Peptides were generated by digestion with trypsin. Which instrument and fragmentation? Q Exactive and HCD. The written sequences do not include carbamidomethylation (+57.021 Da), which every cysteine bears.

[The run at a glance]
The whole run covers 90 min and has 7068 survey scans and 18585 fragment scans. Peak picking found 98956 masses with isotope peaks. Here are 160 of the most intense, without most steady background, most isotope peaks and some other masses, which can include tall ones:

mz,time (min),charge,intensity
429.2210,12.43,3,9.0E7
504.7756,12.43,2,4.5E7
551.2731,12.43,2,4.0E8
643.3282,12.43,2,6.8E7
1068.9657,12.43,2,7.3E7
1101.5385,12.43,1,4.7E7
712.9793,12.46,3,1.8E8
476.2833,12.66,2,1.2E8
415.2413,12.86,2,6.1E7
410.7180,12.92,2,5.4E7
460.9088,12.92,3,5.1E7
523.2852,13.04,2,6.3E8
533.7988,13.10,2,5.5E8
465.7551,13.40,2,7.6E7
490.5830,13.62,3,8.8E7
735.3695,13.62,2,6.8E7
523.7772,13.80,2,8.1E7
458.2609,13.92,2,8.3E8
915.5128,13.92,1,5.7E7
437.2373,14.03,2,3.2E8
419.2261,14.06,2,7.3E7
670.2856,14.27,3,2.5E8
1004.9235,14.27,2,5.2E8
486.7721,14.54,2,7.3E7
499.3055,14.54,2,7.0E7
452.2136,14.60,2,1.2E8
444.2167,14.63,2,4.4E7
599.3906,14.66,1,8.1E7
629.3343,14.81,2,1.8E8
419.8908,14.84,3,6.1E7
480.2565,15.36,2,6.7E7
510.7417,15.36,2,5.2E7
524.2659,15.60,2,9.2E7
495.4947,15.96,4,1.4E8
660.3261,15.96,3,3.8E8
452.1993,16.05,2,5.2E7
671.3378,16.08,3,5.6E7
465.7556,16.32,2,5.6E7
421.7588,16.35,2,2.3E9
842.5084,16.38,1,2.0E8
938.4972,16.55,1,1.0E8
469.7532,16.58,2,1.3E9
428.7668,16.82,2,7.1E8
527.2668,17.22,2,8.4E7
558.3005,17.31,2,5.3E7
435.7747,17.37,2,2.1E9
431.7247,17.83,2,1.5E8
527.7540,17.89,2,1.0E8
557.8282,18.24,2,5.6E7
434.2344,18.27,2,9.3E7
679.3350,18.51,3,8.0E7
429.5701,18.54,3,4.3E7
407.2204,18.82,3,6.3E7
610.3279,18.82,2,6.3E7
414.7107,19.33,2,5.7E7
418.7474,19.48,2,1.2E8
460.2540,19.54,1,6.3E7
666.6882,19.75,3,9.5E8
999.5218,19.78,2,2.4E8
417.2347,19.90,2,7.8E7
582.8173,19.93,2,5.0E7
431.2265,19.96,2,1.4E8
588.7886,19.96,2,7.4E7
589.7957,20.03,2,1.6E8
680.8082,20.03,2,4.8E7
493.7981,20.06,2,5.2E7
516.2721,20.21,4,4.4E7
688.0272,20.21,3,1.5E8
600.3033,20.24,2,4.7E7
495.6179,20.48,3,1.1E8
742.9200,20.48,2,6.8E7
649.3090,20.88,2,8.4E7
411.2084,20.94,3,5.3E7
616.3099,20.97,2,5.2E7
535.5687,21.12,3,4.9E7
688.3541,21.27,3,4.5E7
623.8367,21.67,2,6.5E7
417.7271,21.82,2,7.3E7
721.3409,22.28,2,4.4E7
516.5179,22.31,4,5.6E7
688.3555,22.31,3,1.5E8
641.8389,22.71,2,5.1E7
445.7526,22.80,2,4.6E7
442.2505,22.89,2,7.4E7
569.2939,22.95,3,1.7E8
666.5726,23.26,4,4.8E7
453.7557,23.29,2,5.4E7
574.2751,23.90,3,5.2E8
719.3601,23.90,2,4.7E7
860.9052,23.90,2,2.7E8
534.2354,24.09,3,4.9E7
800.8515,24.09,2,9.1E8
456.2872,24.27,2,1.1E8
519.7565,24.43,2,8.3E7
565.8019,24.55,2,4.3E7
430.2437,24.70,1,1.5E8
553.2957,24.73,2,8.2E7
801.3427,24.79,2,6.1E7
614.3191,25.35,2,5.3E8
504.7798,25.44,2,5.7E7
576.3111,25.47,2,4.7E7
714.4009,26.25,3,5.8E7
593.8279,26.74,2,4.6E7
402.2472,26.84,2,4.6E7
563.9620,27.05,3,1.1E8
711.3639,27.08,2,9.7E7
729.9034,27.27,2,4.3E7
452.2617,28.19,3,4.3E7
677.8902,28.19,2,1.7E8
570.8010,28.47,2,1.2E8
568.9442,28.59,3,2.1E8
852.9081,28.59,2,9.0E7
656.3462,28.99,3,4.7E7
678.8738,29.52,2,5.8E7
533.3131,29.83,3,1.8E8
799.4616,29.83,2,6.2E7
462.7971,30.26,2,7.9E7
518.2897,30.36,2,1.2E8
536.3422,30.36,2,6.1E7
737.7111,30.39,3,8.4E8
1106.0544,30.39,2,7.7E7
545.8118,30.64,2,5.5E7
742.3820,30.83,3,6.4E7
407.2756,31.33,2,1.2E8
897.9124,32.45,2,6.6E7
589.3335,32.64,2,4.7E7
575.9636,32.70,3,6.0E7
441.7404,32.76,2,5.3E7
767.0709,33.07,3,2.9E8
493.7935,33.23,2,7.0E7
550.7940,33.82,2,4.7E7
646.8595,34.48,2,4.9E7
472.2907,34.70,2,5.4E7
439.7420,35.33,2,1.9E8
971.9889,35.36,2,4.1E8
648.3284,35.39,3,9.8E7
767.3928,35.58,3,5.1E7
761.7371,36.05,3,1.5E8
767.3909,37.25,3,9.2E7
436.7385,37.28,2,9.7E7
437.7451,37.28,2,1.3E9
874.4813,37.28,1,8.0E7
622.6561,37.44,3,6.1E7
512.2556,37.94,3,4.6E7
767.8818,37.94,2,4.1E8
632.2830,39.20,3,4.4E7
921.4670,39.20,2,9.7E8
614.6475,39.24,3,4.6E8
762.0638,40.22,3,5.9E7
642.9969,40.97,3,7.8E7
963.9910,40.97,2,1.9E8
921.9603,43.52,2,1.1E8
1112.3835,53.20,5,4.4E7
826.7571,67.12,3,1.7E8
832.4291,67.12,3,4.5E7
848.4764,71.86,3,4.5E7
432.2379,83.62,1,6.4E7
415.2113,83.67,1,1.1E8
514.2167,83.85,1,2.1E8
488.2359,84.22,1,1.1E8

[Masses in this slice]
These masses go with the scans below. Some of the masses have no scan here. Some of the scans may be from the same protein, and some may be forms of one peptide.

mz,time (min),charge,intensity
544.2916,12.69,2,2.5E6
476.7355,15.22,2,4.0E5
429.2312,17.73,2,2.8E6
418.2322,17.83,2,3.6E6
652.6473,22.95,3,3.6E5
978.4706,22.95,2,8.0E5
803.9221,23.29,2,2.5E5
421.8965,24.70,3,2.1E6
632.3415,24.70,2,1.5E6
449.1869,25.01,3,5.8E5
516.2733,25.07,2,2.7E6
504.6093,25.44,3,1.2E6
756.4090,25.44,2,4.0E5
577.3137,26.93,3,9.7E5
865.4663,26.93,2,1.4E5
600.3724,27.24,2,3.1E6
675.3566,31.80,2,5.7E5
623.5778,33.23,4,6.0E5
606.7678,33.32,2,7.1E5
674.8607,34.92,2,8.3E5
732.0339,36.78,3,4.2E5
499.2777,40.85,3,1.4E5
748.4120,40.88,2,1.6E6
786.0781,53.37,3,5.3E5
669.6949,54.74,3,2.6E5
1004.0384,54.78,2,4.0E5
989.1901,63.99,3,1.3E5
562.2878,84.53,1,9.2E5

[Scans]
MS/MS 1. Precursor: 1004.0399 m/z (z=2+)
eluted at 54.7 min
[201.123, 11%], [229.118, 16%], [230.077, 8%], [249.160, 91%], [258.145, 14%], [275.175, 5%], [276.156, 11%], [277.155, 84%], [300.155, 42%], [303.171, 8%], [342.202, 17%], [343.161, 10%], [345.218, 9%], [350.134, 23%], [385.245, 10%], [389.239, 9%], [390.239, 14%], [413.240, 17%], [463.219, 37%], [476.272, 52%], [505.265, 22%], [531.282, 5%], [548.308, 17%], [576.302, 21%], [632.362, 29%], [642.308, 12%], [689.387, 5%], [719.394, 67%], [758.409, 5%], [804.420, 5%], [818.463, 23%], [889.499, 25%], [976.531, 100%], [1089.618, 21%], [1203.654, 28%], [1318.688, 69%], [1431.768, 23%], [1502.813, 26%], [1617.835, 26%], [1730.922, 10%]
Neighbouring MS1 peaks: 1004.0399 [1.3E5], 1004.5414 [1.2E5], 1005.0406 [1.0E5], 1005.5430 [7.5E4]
Annotation:
mz,ion
276.16,y2 +EK
389.24,y3 +L
476.27,y4 +S
632.36,y6 +GV
719.39,y7 +S
818.46,y8 +V
889.50,y9 +A
976.53,y10 +S
1089.62,y11 +I
1203.65,y12 +N
1318.69,y13 +D
1431.77,y14 +I
1502.81,y15 +A
1617.84,y16 +D
1730.92,y17 +L
277.16,b2 +YL
390.24,b3 +L
505.27,b4 +D
576.30,b5 +A
689.39,b6 +I
804.42,b7 +D
258.15,y2-H2O
249.16,a2
548.31,a5
201.12,int IS
229.12,int LD
230.08,int DN
300.16,int LDA
342.20,int LLD
343.16,int IDN
413.24,int LLDA
Peptide candidates:
1) YLLDAIDNISAVSGVSLEK (99%)

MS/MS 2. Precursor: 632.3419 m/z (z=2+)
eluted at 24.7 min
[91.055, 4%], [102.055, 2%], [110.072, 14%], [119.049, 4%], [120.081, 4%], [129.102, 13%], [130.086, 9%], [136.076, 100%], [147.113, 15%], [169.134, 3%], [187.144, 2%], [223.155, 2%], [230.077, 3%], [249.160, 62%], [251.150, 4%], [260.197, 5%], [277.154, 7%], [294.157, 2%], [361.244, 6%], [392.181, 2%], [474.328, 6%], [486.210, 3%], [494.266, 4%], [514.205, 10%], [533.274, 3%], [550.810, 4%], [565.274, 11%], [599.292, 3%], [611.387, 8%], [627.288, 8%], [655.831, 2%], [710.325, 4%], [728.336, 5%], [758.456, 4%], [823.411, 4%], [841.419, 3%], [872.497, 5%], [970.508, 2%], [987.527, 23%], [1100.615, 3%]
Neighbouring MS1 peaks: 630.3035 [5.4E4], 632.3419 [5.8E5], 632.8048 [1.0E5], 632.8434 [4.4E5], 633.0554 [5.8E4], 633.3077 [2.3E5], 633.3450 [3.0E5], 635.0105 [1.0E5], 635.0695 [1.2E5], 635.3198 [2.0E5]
Annotation:
mz,ion
147.11,y1 +K
260.20,y2 +L
361.24,y3 +T
474.33,y4 +L
611.39,y5 +H
758.46,y6 +F
872.50,y7 +N
987.53,y8 +N(+0.98)
494.27,y8²⁺
1100.62,y9 +I
550.81,y9²⁺
277.15,b2 +YI
392.18,b3 +N(+0.98)
129.10,y1-H2O
130.09,y1-NH3
249.16,a2
223.16,int HL-CO
230.08,int N(+0.98)N
251.15,int HL
514.21,int N(+0.98)NFH
110.07,imm(H)
120.08,imm(F)
136.08,imm(Y)
Peptide candidates:
1) YIN(+0.98)NFHLTLK (99%)

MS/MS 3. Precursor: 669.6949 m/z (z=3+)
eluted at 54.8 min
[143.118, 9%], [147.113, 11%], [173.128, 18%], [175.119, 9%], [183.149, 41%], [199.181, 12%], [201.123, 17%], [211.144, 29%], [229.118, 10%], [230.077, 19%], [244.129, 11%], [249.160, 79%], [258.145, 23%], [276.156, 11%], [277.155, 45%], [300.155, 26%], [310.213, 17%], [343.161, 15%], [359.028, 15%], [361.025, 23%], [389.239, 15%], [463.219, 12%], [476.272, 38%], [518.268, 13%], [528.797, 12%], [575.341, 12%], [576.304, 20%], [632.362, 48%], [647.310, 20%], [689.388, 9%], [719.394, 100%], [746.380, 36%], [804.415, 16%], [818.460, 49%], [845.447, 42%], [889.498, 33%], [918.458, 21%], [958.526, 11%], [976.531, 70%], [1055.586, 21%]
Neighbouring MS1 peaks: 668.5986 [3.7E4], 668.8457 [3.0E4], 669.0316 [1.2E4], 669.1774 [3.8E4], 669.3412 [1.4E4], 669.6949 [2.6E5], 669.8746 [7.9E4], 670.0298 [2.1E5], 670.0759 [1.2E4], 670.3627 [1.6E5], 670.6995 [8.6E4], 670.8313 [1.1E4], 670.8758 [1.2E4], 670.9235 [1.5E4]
Same neutral mass as scan 1, at another charge and at about the same time. Recurring here: that scan's y2, y3, y4, y6, y7, y8, y9 and y10.
Annotation:
mz,ion
147.11,y1 +K
276.16,y2 +E
389.24,y3 +L
476.27,y4 +S
575.34,y5 +V
632.36,y6 +G
719.39,y7 +S
818.46,y8 +V
889.50,y9 +A
976.53,y10 +S
277.16,b2 +YL
576.30,b5 +LDA
689.39,b6 +I
804.42,b7 +D
918.46,b8 +N
258.15,y2-H2O
958.53,y10-H2O
249.16,a2
173.13,int IS-CO
201.12,int IS
229.12,int LD
230.08,int DN
244.13,int VSG
300.16,int LDA
343.16,int IDN
Peptide candidates:
1) YLLDAIDNISAVSGVSLEK (99%)

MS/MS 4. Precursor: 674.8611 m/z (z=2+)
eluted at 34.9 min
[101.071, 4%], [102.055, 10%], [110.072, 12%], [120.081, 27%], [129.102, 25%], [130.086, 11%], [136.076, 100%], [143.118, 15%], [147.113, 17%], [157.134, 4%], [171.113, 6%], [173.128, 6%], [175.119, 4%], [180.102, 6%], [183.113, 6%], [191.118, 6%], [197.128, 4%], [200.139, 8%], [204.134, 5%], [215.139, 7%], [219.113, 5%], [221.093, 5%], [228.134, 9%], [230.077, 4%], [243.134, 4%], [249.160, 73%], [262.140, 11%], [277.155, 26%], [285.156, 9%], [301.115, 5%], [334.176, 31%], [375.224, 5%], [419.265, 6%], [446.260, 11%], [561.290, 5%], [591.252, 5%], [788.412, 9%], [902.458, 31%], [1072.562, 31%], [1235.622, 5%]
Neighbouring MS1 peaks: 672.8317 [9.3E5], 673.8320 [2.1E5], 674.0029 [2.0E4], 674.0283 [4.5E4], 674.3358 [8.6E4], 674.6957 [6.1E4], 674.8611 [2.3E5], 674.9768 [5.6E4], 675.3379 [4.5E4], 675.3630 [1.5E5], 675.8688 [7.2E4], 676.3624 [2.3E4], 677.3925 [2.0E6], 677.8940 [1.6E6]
Annotation:
mz,ion
147.11,y1 +K
262.14,y2 +D
375.22,y3 +L
446.26,y4 +A
561.29,y5 +D
788.41,y7 +IN
902.46,y8 +N
1072.56,y10 +GI
1235.62,y11 +Y
277.16,b2 +LY
334.18,b3 +G
129.10,y1-H2O
130.09,y1-NH3
249.16,a2
143.12,int GI-CO
171.11,int GI
200.14,int IN-CO
221.09,int YG
228.13,int IN
230.08,int ND
285.16,int GIN
301.12,int NDA
136.08,imm(Y)
Peptide candidates:
1) LYGININDALDK (99%)

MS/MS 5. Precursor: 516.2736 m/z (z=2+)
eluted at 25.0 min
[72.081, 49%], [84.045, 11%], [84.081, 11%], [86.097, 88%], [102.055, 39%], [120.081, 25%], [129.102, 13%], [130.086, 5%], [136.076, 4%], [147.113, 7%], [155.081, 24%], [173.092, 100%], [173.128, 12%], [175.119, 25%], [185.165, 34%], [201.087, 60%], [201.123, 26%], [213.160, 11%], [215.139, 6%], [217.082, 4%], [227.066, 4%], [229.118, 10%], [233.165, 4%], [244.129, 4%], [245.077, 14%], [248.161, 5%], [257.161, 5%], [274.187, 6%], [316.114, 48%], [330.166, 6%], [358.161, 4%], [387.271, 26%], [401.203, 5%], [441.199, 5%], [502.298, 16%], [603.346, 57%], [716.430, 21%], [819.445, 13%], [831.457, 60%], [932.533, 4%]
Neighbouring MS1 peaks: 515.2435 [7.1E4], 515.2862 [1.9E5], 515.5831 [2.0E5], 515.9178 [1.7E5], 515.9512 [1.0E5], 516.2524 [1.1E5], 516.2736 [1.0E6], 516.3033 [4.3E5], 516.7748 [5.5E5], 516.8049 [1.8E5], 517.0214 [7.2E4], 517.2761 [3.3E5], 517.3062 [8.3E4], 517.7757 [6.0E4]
Annotation:
mz,ion
175.12,y1 +R
274.19,y2 +V
387.27,y3 +L
502.30,y4 +D
603.35,y5 +T
716.43,y6 +I
831.46,y7 +D
201.09,b2 +AE
316.11,b3 +D
257.16,y2-NH3
173.09,a2
185.17,int LV-CO
201.12,int DI-CO
213.16,int LV
215.14,int IT
217.08,int TD
227.07,int ED-H2O
229.12,int DI
245.08,int ED
330.17,int DIT
358.16,int EDI
72.08,imm(V)
84.05,imm(E-H2O)
86.10,imm(L/I)
102.06,imm(E)
Peptide candidates:
1) AEDITDLVR (99%)

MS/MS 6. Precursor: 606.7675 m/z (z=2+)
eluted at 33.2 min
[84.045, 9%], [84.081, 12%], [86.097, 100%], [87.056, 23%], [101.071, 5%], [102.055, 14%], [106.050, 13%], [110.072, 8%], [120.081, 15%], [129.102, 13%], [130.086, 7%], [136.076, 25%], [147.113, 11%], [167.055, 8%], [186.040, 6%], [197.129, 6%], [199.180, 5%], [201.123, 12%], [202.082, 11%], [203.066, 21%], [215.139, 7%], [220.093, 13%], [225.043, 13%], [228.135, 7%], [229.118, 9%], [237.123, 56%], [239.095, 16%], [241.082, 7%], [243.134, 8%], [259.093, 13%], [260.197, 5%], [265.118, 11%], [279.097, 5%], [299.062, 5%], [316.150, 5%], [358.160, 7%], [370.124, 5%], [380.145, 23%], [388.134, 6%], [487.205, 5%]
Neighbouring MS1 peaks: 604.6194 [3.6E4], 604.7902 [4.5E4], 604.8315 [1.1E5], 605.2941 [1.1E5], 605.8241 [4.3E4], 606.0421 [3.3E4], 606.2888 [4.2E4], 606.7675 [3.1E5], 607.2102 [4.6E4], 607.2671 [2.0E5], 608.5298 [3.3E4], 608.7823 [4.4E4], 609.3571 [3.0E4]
Annotation:
mz,ion
106.05,y1 +S
220.09,y2 +N
265.12,b2 +TY
380.15,b3 +D
202.08,y2-H2O
203.07,y2-NH3
316.15,y3-NH3
237.12,a2
201.12,int DL-CO
215.14,int LE-CO
228.14,int LN
229.12,int DL
241.08,int EE-H2O
243.13,int LE
259.09,int EE
279.10,int YD
358.16,int DLE
370.12,int EEE-H2O
388.13,int EEE
487.21,int DLEE
84.05,imm(E-H2O)
86.10,imm(L/I)
87.06,imm(N)
102.06,imm(E)
136.08,imm(Y)
Peptide candidates:
1) TYDLEEELNS (90%)

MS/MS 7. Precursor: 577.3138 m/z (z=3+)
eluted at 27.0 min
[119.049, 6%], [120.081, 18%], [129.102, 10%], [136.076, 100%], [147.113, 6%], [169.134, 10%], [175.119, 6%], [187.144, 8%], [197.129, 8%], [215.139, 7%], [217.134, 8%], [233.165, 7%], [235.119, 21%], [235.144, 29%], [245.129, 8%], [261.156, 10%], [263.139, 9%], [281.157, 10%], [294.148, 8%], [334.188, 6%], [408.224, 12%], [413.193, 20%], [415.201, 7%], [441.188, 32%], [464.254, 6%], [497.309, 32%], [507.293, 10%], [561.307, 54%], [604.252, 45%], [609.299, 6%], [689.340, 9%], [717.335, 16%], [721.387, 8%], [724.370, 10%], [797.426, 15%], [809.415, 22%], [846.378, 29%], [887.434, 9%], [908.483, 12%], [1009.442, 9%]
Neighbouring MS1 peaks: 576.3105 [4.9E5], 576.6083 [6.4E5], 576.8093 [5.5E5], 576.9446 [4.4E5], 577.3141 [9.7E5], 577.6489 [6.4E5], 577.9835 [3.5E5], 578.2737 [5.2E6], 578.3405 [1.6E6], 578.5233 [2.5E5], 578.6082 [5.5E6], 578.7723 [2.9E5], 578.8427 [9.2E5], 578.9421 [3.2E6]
Annotation:
mz,ion
147.11,y1 +K
261.16,y2 +N
408.22,y3 +F
507.29,y4 +V
721.39,y6 +DV
263.14,b2 +YV
129.10,y1-H2O
245.13,b2-H2O
235.14,a2
334.19,int VPH
120.08,imm(F)
136.08,imm(Y)
Peptide candidates:
1) YVPHVTIAQDVVFNK (90%)

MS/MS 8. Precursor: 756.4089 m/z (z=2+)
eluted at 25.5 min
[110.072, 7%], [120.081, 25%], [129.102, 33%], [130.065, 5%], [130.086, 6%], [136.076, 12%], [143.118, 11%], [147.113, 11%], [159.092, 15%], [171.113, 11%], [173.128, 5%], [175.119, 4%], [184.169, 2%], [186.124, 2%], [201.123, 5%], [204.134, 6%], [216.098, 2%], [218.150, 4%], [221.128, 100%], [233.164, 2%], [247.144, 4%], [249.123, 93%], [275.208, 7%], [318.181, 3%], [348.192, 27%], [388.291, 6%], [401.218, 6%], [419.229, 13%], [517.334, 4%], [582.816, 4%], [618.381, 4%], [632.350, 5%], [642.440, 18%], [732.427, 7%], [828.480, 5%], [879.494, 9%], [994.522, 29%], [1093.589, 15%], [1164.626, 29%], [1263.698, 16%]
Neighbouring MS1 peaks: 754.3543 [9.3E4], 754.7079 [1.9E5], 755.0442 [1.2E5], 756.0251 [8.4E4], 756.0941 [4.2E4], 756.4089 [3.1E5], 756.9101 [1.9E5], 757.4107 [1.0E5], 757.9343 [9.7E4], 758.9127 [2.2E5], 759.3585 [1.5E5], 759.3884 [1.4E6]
Annotation:
mz,ion
147.11,y1 +K
275.21,y2 +K
388.29,y3 +L
517.33,y4 +E
618.38,y5 +T
732.43,y6 +N
879.49,y7 +F
994.52,y8 +D
1093.59,y9 +V
1164.63,y10 +A
582.82,y10²⁺
1263.70,y11 +V
632.35,y11²⁺
249.12,b2 +TF
348.19,b3 +V
419.23,b4 +A
129.10,y1-H2O
130.09,y1-NH3
401.22,b4-H2O
221.13,a2
143.12,int VA-CO
171.11,int VA
216.10,int NT
247.14,int FV
318.18,int FVA
120.08,imm(F)
Peptide candidates:
1) TFVAVDFNTELKK (99%)

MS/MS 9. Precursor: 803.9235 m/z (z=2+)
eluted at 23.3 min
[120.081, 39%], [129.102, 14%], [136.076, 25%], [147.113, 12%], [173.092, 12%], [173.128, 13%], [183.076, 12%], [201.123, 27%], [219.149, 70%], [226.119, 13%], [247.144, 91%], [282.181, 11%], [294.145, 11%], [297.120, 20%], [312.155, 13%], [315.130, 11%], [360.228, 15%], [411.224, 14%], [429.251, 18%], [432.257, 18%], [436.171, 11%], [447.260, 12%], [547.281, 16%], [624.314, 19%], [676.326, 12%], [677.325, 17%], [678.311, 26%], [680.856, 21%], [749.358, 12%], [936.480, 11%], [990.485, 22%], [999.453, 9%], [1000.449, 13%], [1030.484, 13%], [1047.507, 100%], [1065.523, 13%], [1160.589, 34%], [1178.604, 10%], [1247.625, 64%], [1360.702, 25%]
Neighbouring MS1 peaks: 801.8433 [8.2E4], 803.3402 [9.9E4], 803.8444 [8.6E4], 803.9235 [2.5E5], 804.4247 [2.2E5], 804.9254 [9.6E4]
Annotation:
mz,ion
147.11,y1 +K
432.26,y3 +RE
547.28,y4 +D
676.33,y5 +E
990.49,y8 +SNI
1047.51,y9 +G
1160.59,y10 +L
1247.63,y11 +S
624.31,y11²⁺
1360.70,y12 +L
680.86,y12²⁺
247.14,b2 +VF
360.23,b3 +L
447.26,b4 +S
129.10,y1-H2O
1030.48,y9-NH3
429.25,b4-H2O
219.15,a2
173.13,int LS-CO
201.12,int LS
120.08,imm(F)
Peptide candidates:
1) VFLSLGSNIEDREK (99%)

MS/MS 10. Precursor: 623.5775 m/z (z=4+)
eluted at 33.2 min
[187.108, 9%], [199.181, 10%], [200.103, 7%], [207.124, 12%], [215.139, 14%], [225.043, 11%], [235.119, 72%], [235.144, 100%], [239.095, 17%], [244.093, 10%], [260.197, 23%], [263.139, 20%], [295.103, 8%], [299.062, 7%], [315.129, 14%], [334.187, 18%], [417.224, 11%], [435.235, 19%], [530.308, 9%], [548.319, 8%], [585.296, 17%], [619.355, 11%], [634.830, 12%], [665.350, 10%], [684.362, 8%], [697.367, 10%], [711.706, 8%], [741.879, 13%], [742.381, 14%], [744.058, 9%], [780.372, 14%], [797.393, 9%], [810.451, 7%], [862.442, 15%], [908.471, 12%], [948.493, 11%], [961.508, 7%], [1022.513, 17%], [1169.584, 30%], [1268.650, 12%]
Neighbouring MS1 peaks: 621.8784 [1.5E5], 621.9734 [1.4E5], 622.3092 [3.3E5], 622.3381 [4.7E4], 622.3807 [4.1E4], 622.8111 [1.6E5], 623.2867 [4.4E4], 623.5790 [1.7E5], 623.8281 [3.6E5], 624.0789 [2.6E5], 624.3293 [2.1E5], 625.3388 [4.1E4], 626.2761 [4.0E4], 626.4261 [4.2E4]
Compared with scan 7, the neutral mass is about 761.36 Da heavier. Recurring here: that scan's b2. Shifted by that mass: that scan's y1 to 908.47 (y7 here), y2 to 1022.51 (y8 here), y3 to 1169.58 (y9 here), y4 to 1268.65 (y10 here).
Annotation:
mz,ion
260.20,y2 +IK
665.35,y5 +FEE
780.37,y6 +D
908.47,y7 +K
1022.51,y8 +N
1169.58,y9 +F
585.30,y9²⁺
1268.65,y10 +V
634.83,y10²⁺
684.36,y11²⁺ +V
741.88,y12²⁺ +D
948.49,y16²⁺
263.14,b2 +YV
697.37,b6
810.45,b7 +I
797.39,y13-NH3²⁺
235.14,a2
200.10,int AQ
207.12,int PH-CO
215.14,int TI
235.12,int PH
244.09,int QD
315.13,int AQD
334.19,int VPH
435.24,int PHVT
548.32,int PHVTI
619.36,int PHVTIA
742.38,y12²⁺ 13C
Peptide candidates:
1) YVPHVTIAQDVVFNKDFEEIK (99%)

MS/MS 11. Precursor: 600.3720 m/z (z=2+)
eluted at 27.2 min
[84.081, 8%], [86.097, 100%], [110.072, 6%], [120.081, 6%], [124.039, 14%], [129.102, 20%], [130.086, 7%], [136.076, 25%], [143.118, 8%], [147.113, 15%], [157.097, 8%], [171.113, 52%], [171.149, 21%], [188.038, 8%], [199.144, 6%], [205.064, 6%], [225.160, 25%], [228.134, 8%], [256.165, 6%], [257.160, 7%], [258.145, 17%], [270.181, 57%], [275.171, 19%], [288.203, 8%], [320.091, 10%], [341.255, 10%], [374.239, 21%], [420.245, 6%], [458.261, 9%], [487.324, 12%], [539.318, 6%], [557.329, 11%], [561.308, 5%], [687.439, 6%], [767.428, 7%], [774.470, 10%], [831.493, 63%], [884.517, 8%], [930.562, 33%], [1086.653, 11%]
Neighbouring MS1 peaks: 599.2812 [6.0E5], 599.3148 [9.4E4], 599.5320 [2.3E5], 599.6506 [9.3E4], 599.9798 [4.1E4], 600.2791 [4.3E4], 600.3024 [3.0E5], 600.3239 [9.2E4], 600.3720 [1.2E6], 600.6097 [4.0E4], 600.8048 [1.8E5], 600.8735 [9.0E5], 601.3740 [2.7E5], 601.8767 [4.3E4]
Annotation:
mz,ion
147.11,y1 +K
275.17,y2 +Q
374.24,y3 +V
487.32,y4 +L
687.44,y6 +SL
774.47,y7 +S
831.49,y8 +G
930.56,y9 +V
1086.65,y11 +GV
171.11,b2 +IG
270.18,b3 +V
129.10,y1-H2O
130.09,y1-NH3
257.16,y2-H2O
258.15,y2-NH3
143.12,a2
157.10,int GV
171.15,int VV-CO
199.14,int VV
228.13,int VQ
256.17,int GVV
84.08,imm(K-NH3)
86.10,imm(L/I)
Peptide candidates:
1) IGVVGSSLLVQK (99%)

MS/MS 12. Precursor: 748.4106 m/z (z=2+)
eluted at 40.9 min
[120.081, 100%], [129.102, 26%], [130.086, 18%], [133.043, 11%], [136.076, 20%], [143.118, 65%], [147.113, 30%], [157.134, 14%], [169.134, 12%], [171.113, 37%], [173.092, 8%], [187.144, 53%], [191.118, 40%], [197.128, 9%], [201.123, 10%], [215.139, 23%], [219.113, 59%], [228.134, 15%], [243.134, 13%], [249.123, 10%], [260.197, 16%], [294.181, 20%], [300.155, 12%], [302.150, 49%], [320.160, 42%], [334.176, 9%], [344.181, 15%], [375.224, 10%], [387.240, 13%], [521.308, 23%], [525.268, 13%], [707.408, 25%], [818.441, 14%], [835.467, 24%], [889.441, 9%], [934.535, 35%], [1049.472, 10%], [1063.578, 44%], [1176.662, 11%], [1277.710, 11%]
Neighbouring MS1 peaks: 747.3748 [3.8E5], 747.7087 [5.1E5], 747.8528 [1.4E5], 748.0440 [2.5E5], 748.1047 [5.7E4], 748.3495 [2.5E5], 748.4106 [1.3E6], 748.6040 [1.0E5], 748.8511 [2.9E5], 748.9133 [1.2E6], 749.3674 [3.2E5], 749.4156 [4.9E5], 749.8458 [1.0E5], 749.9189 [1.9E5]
Annotation:
mz,ion
147.11,y1 +K
294.18,y2 +F
521.31,y4 +NL
707.41,y6 +SV
835.47,y7 +Q
934.54,y8 +V
1063.58,y9 +E
1176.66,y10 +I
1277.71,y11 +T
219.11,b2 +FA
320.16,b3 +T
129.10,y1-H2O
130.09,y1-NH3
818.44,y7-NH3
302.15,b3-H2O
191.12,a2
173.09,int AT
187.14,int TI-CO
197.13,int TI-H2O
215.14,int TI
228.13,int VQ
243.13,int IE
344.18,int TIE
120.08,imm(F)
Peptide candidates:
1) FATIEVQSVNLFK (99%)

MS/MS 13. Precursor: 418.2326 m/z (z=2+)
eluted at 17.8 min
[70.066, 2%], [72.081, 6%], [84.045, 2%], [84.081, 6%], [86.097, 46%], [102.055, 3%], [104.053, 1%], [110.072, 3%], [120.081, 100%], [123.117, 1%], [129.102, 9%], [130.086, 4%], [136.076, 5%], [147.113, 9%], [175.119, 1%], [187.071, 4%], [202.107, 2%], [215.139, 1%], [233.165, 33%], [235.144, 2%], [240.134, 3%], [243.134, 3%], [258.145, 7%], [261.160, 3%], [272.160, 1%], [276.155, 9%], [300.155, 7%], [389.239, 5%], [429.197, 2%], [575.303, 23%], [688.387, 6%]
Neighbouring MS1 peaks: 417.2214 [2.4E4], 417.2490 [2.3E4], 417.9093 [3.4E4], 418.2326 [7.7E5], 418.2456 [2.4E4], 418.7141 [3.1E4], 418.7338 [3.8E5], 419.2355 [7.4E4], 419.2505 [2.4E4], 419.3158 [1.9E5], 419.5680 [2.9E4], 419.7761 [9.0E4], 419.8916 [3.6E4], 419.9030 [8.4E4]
Annotation:
mz,ion
147.11,y1 +K
276.16,y2 +E
389.24,y3 +I
575.30,y5 +GE
688.39,y6 +L
261.16,b2 +FL
129.10,y1-H2O
130.09,y1-NH3
258.15,y2-H2O
233.17,a2
187.07,int GE
215.14,int EI-CO
243.13,int EI
300.16,int LGE
429.20,int GEIE
84.05,imm(E-H2O)
84.08,imm(K-NH3)
86.10,imm(L/I)
102.06,imm(E)
120.08,imm(F)
Peptide candidates:
1) FLGEIEK (98%)

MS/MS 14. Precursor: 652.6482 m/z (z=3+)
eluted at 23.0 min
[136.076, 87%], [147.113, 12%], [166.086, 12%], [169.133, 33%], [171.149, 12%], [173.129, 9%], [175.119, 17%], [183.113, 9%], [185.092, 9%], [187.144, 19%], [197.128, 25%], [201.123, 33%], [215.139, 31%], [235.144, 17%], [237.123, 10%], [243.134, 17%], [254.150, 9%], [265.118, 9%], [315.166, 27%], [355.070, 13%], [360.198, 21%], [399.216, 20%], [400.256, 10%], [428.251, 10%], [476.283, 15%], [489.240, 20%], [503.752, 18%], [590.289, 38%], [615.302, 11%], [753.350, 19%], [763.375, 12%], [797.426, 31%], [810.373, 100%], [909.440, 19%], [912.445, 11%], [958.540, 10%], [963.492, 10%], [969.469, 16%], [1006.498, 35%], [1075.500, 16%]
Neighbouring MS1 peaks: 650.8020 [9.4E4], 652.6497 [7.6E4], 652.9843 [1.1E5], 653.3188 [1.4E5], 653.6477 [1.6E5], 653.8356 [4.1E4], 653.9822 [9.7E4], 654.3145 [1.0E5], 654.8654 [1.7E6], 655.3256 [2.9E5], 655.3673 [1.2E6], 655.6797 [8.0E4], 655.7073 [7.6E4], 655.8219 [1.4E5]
Annotation:
mz,ion
175.12,y1 +R
360.20,y3 +QG
489.24,y4 +E
590.29,y5 +T
753.35,y6 +Y
810.37,y7 +G
909.44,y8 +V
1006.50,y9 +P
503.75,y9²⁺
201.12,b2 +IS
315.17,b3 +N
428.25,b4 +I
183.11,b2-H2O
173.13,a2
400.26,a4
169.13,int PV-CO
197.13,int PV
237.12,int YT-CO
254.15,int PVG
265.12,int YT
136.08,imm(Y)
Peptide candidates:
1) ISNIYETEPVGYTEQGR (99%)

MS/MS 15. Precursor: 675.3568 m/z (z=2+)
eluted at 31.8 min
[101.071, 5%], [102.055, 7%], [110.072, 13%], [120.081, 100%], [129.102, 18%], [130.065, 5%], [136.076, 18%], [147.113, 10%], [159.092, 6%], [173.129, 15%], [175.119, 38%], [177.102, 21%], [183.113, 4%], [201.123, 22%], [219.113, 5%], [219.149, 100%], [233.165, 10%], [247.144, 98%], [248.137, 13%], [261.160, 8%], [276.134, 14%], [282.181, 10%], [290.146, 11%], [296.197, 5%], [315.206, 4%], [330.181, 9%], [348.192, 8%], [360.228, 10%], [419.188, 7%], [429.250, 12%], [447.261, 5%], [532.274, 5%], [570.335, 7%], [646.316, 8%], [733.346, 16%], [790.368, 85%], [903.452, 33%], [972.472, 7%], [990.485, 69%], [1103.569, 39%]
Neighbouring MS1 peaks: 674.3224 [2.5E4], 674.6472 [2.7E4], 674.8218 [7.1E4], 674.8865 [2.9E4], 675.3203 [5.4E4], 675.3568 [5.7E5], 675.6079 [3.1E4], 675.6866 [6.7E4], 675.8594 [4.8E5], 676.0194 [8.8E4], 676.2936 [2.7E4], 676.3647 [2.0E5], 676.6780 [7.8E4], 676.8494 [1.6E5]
Against scan 9, this peptide measures about 257.13 Da lighter. The peaks in common include that scan's b2, b3 and b4. Moved by the same mass: that scan's y3 to 175.12 (y1 here), y4 to 290.15 (y2 here), y5 to 419.19 (y3 here), y8 to 733.35 (y6 here), y9 to 790.37 (y7 here).
Annotation:
mz,ion
175.12,y1 +R
290.15,y2 +D
419.19,y3 +E
532.27,y4 +I
646.32,y5 +N
733.35,y6 +S
790.37,y7 +G
903.45,y8 +L
990.49,y9 +S
1103.57,y10 +L
247.14,b2 +VF
360.23,b3 +L
447.26,b4 +S
972.47,y9-H2O
429.25,b4-H2O
219.15,a2
173.13,int LS-CO
183.11,int LS-H2O
201.12,int LS
233.17,int FL-CO
261.16,int FL
330.18,int FLS-H2O
348.19,int FLS
102.06,imm(E)
120.08,imm(F)
Peptide candidates:
1) VFLSLGSNIEDR (99%)

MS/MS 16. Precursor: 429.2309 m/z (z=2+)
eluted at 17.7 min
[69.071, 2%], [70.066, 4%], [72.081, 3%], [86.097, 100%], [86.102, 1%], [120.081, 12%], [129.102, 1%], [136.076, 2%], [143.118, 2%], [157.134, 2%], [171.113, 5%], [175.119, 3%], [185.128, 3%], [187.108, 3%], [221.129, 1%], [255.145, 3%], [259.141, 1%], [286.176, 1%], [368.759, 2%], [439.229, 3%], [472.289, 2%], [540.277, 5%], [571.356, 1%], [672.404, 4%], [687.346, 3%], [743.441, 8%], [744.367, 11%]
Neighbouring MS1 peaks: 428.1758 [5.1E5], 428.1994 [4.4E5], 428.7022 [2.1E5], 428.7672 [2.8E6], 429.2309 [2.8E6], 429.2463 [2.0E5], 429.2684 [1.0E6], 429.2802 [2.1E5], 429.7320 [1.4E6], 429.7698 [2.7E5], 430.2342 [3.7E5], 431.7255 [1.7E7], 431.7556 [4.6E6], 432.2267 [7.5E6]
Annotation:
mz,ion
175.12,y1 +R
439.23,y3 +YT
540.28,y4 +T
687.35,y5 +F
744.37,y6 +G
171.11,b2 +IG
259.14,y2-NH3
143.12,a2
86.10,imm(L/I)
120.08,imm(F)
136.08,imm(Y)
Peptide candidates:
1) IGFTYTR (99%)

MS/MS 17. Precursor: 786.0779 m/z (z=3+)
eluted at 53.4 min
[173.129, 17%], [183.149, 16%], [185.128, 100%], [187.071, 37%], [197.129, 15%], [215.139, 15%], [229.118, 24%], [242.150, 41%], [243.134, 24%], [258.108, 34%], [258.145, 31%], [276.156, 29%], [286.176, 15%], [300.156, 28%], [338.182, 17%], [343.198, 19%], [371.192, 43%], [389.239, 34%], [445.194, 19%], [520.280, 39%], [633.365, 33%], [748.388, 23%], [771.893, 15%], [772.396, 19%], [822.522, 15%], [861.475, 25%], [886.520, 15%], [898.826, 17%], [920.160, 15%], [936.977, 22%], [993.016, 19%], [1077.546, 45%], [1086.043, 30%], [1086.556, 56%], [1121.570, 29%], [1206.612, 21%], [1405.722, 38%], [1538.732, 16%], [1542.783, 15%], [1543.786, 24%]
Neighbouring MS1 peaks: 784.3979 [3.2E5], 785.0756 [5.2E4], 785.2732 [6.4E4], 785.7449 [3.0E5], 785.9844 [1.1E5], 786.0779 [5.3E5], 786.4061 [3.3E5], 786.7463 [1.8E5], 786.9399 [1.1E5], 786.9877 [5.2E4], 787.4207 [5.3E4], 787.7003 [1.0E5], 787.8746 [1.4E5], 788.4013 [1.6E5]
Annotation:
mz,ion
276.16,y2 +EK
389.24,y3 +L
520.28,y4 +M
633.37,y5 +I
748.39,y6 +D
861.48,y7 +I
1077.55,y9 +SE
1405.72,y12 +SLQ
1542.78,y13 +H
771.89,y13²⁺
993.02,y17²⁺
1086.04,y19²⁺ +GE
1121.57,y20²⁺ +A
185.13,b2 +LA
242.15,b3 +G
371.19,b4 +E
258.15,y2-H2O
343.20,a4
187.07,int GE
215.14,int EL-CO
229.12,int ID
243.13,int EL
258.11,int AGE
300.16,int GEL
338.18,int SLH
445.19,int SEID
772.40,y13²⁺ 13C
1543.79,y13 13C
Peptide candidates:
1) LAGELESLHSLQSEIDIMLEK picked at isotope +1 (99%)

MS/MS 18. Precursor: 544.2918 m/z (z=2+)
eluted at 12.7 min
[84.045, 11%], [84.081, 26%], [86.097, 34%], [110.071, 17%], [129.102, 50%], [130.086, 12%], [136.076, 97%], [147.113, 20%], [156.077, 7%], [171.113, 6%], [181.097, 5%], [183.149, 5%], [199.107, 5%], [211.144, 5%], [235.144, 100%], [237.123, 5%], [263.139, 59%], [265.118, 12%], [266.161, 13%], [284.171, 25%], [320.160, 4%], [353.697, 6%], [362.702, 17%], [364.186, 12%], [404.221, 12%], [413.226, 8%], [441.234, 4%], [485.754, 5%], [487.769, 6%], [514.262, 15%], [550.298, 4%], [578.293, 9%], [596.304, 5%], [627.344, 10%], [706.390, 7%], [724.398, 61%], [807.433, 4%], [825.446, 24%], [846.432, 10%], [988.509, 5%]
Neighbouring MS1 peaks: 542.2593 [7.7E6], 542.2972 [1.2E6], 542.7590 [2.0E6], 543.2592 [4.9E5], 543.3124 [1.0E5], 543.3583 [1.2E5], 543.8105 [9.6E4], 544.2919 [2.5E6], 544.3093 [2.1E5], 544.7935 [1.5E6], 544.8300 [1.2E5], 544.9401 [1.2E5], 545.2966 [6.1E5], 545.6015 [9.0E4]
Annotation:
mz,ion
147.11,y1 +K
284.17,y2 +H
514.26,y4 +TE
627.34,y5 +L
724.40,y6 +P
362.70,y6²⁺
825.45,y7 +T
413.23,y7²⁺
988.51,y8 +Y
263.14,b2 +VY
364.19,b3 +T
129.10,y1-H2O
130.09,y1-NH3
266.16,y2-H2O
706.39,y6-H2O
353.70,y6-H2O²⁺
807.43,y7-H2O
404.22,y7-H2O²⁺
485.75,y8-H2O²⁺
235.14,a2
171.11,int TP-CO
181.10,int TP-H2O
183.15,int PL-CO
199.11,int TP
211.14,int PL
237.12,int YT-CO
265.12,int YT
441.23,int PLTE
578.29,int PLTEH
84.05,imm(E-H2O)
84.08,imm(K-NH3)
86.10,imm(L/I)
110.07,imm(H)
136.08,imm(Y)
Peptide candidates:
1) VYTPLTEHK (99%)

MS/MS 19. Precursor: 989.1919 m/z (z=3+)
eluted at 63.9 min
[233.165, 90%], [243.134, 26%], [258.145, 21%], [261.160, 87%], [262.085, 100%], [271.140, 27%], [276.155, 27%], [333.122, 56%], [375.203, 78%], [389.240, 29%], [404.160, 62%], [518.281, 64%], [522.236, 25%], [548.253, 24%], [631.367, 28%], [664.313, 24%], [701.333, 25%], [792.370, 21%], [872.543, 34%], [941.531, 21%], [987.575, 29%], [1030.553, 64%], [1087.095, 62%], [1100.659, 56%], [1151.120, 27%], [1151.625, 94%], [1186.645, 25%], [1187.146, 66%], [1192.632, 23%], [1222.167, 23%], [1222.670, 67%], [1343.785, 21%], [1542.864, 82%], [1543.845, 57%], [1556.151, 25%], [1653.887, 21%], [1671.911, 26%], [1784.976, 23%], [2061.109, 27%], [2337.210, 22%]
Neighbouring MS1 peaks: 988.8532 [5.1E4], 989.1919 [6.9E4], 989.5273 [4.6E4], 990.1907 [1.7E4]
Annotation:
mz,ion
276.16,y2 +EK
389.24,y3 +I
518.28,y4 +E
631.37,y5 +L
872.54,y7 +KL
987.58,y8 +D
1100.66,y9 +L
1542.86,y13
1671.91,y14 +E
1784.98,y15 +L
1030.55,y18²⁺ +STS
1087.10,y19²⁺ +I
1151.12,y20²⁺ +Q
1186.65,y21²⁺ +A
1222.17,y22²⁺ +A
261.16,b2 +FL
375.20,b3 +N
522.24,b4 +M(+15.99)
664.31,b6 +AA
792.37,b7 +Q
258.15,y2-H2O
1653.89,y14-H2O
233.17,a2
243.13,int LE
262.09,int NM(+15.99)
271.14,int AAQ
333.12,int NM(+15.99)A
404.16,int NM(+15.99)AA
1151.63,y20²⁺ 13C
1187.15,y21²⁺ 13C
1222.67,y22²⁺ 13C
Peptide candidates:
1) FLNM(+15.99)AAQISTSLEAEELLDKLLEIEK picked at isotope +1 (99%)

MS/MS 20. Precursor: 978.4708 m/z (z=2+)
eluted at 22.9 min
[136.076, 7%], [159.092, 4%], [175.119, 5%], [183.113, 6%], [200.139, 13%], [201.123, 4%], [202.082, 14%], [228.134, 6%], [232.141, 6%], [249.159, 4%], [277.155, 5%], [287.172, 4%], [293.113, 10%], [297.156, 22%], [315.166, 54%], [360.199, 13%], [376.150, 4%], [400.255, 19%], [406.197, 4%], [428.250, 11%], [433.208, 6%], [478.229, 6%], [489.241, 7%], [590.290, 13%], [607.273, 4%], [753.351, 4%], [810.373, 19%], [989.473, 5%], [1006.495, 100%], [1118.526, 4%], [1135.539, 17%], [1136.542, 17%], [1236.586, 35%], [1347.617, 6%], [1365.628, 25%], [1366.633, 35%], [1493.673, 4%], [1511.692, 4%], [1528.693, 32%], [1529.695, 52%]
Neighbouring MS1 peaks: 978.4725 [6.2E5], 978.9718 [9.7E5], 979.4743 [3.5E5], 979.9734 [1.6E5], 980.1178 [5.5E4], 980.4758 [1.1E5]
The same neutral mass as scan 14, at another charge and at about the same time. Recurring here: that scan's b4, y1, y3, y4, y5, y6, y7 and y9.
Annotation:
mz,ion
175.12,y1 +R
232.14,y2 +G
360.20,y3 +Q
489.24,y4 +E
590.29,y5 +T
753.35,y6 +Y
810.37,y7 +G
1006.50,y9 +PV
1135.54,y10 +E
1236.59,y11 +T
1365.63,y12 +E
1528.69,y13 +Y
201.12,b2 +IS
315.17,b3 +N
428.25,b4 +I
989.47,y9-NH3
1347.62,y12-H2O
183.11,b2-H2O
297.16,b3-H2O
287.17,a3
400.26,a4
200.14,int NI-CO
202.08,int SN
228.13,int NI
249.16,int IY-CO
277.16,int IY
293.11,int YE
406.20,int IYE
478.23,int SNIY
136.08,imm(Y)
1136.54,y10 13C
1366.63,y12 13C
1529.70,y13 13C
Peptide candidates:
1) ISNIYETEPVGYTEQGR (99%)

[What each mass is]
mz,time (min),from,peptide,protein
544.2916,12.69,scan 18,VYTPLTEHK,"RNA 2',3'-cyclic phosphodiesterase (A3DCR1)"
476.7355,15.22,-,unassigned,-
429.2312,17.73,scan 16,IGFTYTR,Uncharacterized protein (B5YA33)
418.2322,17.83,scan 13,FLGEIEK,"RNA 2',3'-cyclic phosphodiesterase (A3DCR1)"
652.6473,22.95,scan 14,ISNIYETEPVGYTEQGR,2-amino-4-hydroxy-6-hydroxymethyldihydropteridine diphosphokinase (A3DIK4)
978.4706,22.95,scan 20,ISNIYETEPVGYTEQGR,2-amino-4-hydroxy-6-hydroxymethyldihydropteridine diphosphokinase (A3DIK4)
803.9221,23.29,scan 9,VFLSLGSNIEDREK,2-amino-4-hydroxy-6-hydroxymethyldihydropteridine diphosphokinase (A3DIK4)
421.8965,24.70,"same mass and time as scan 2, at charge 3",YIN(+0.98)NFHLTLK,"RNA 2',3'-cyclic phosphodiesterase (A3DCR1)"
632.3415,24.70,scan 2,YIN(+0.98)NFHLTLK,"RNA 2',3'-cyclic phosphodiesterase (A3DCR1)"
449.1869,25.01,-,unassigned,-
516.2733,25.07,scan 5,AEDITDLVR,Uncharacterized protein (B5YA33)
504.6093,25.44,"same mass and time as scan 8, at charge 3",TFVAVDFNTELKK,"RNA 2',3'-cyclic phosphodiesterase (A3DCR1)"
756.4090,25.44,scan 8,TFVAVDFNTELKK,"RNA 2',3'-cyclic phosphodiesterase (A3DCR1)"
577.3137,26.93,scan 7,YVPHVTIAQDVVFNK,"RNA 2',3'-cyclic phosphodiesterase (A3DCR1)"
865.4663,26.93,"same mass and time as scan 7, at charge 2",YVPHVTIAQDVVFNK,"RNA 2',3'-cyclic phosphodiesterase (A3DCR1)"
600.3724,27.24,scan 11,IGVVGSSLLVQK,Uncharacterized protein (B5YA33)
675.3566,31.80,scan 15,VFLSLGSNIEDR,2-amino-4-hydroxy-6-hydroxymethyldihydropteridine diphosphokinase (A3DIK4)
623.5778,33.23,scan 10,YVPHVTIAQDVVFNKDFEEIK,"RNA 2',3'-cyclic phosphodiesterase (A3DCR1)"
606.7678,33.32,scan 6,TYDLEEELNS,Uncharacterized protein (B5YA33)
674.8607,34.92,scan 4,LYGININDALDK,2-amino-4-hydroxy-6-hydroxymethyldihydropteridine diphosphokinase (A3DIK4)
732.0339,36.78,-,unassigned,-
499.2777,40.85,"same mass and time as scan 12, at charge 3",FATIEVQSVNLFK,"RNA 2',3'-cyclic phosphodiesterase (A3DCR1)"
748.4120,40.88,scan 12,FATIEVQSVNLFK,"RNA 2',3'-cyclic phosphodiesterase (A3DCR1)"
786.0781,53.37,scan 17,LAGELESLHSLQSEIDIMLEK picked at isotope +1,"RNA 2',3'-cyclic phosphodiesterase (A3DCR1)"
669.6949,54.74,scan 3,YLLDAIDNISAVSGVSLEK,2-amino-4-hydroxy-6-hydroxymethyldihydropteridine diphosphokinase (A3DIK4)
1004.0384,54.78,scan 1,YLLDAIDNISAVSGVSLEK,2-amino-4-hydroxy-6-hydroxymethyldihydropteridine diphosphokinase (A3DIK4)
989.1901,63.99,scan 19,FLNM(+15.99)AAQISTSLEAEELLDKLLEIEK picked at isotope +1,2-amino-4-hydroxy-6-hydroxymethyldihydropteridine diphosphokinase (A3DIK4)
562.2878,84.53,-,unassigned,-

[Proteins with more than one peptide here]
- Scans 1, 3, 4, 9, 14, 15, 19 and 20: 6 peptides of 2-amino-4-hydroxy-6-hydroxymethyldihydropteridine diphosphokinase (Cthe_2583, A3DIK4, Acetivibrio thermocellus). These scans cover residues 5-80 and 138-149 of its 171 residues.
- Scans 2, 7, 8, 10, 12, 13, 17 and 18: 8 peptides of RNA 2',3'-cyclic phosphodiesterase (Cthe_0503, A3DCR1, Acetivibrio thermocellus). These scans cover residues 3-15, 35-51, 94-114, 124-144, 152-164 and 173-181 of its 183 residues.
- Scans 5, 6, 11 and 16: 4 peptides of Uncharacterized protein (COPRO5265_1329, B5YA33, Coprothermobacter proteolyticus). These scans cover residues 34-45, 121-127, 148-156 and 200-209 of its 209 residues.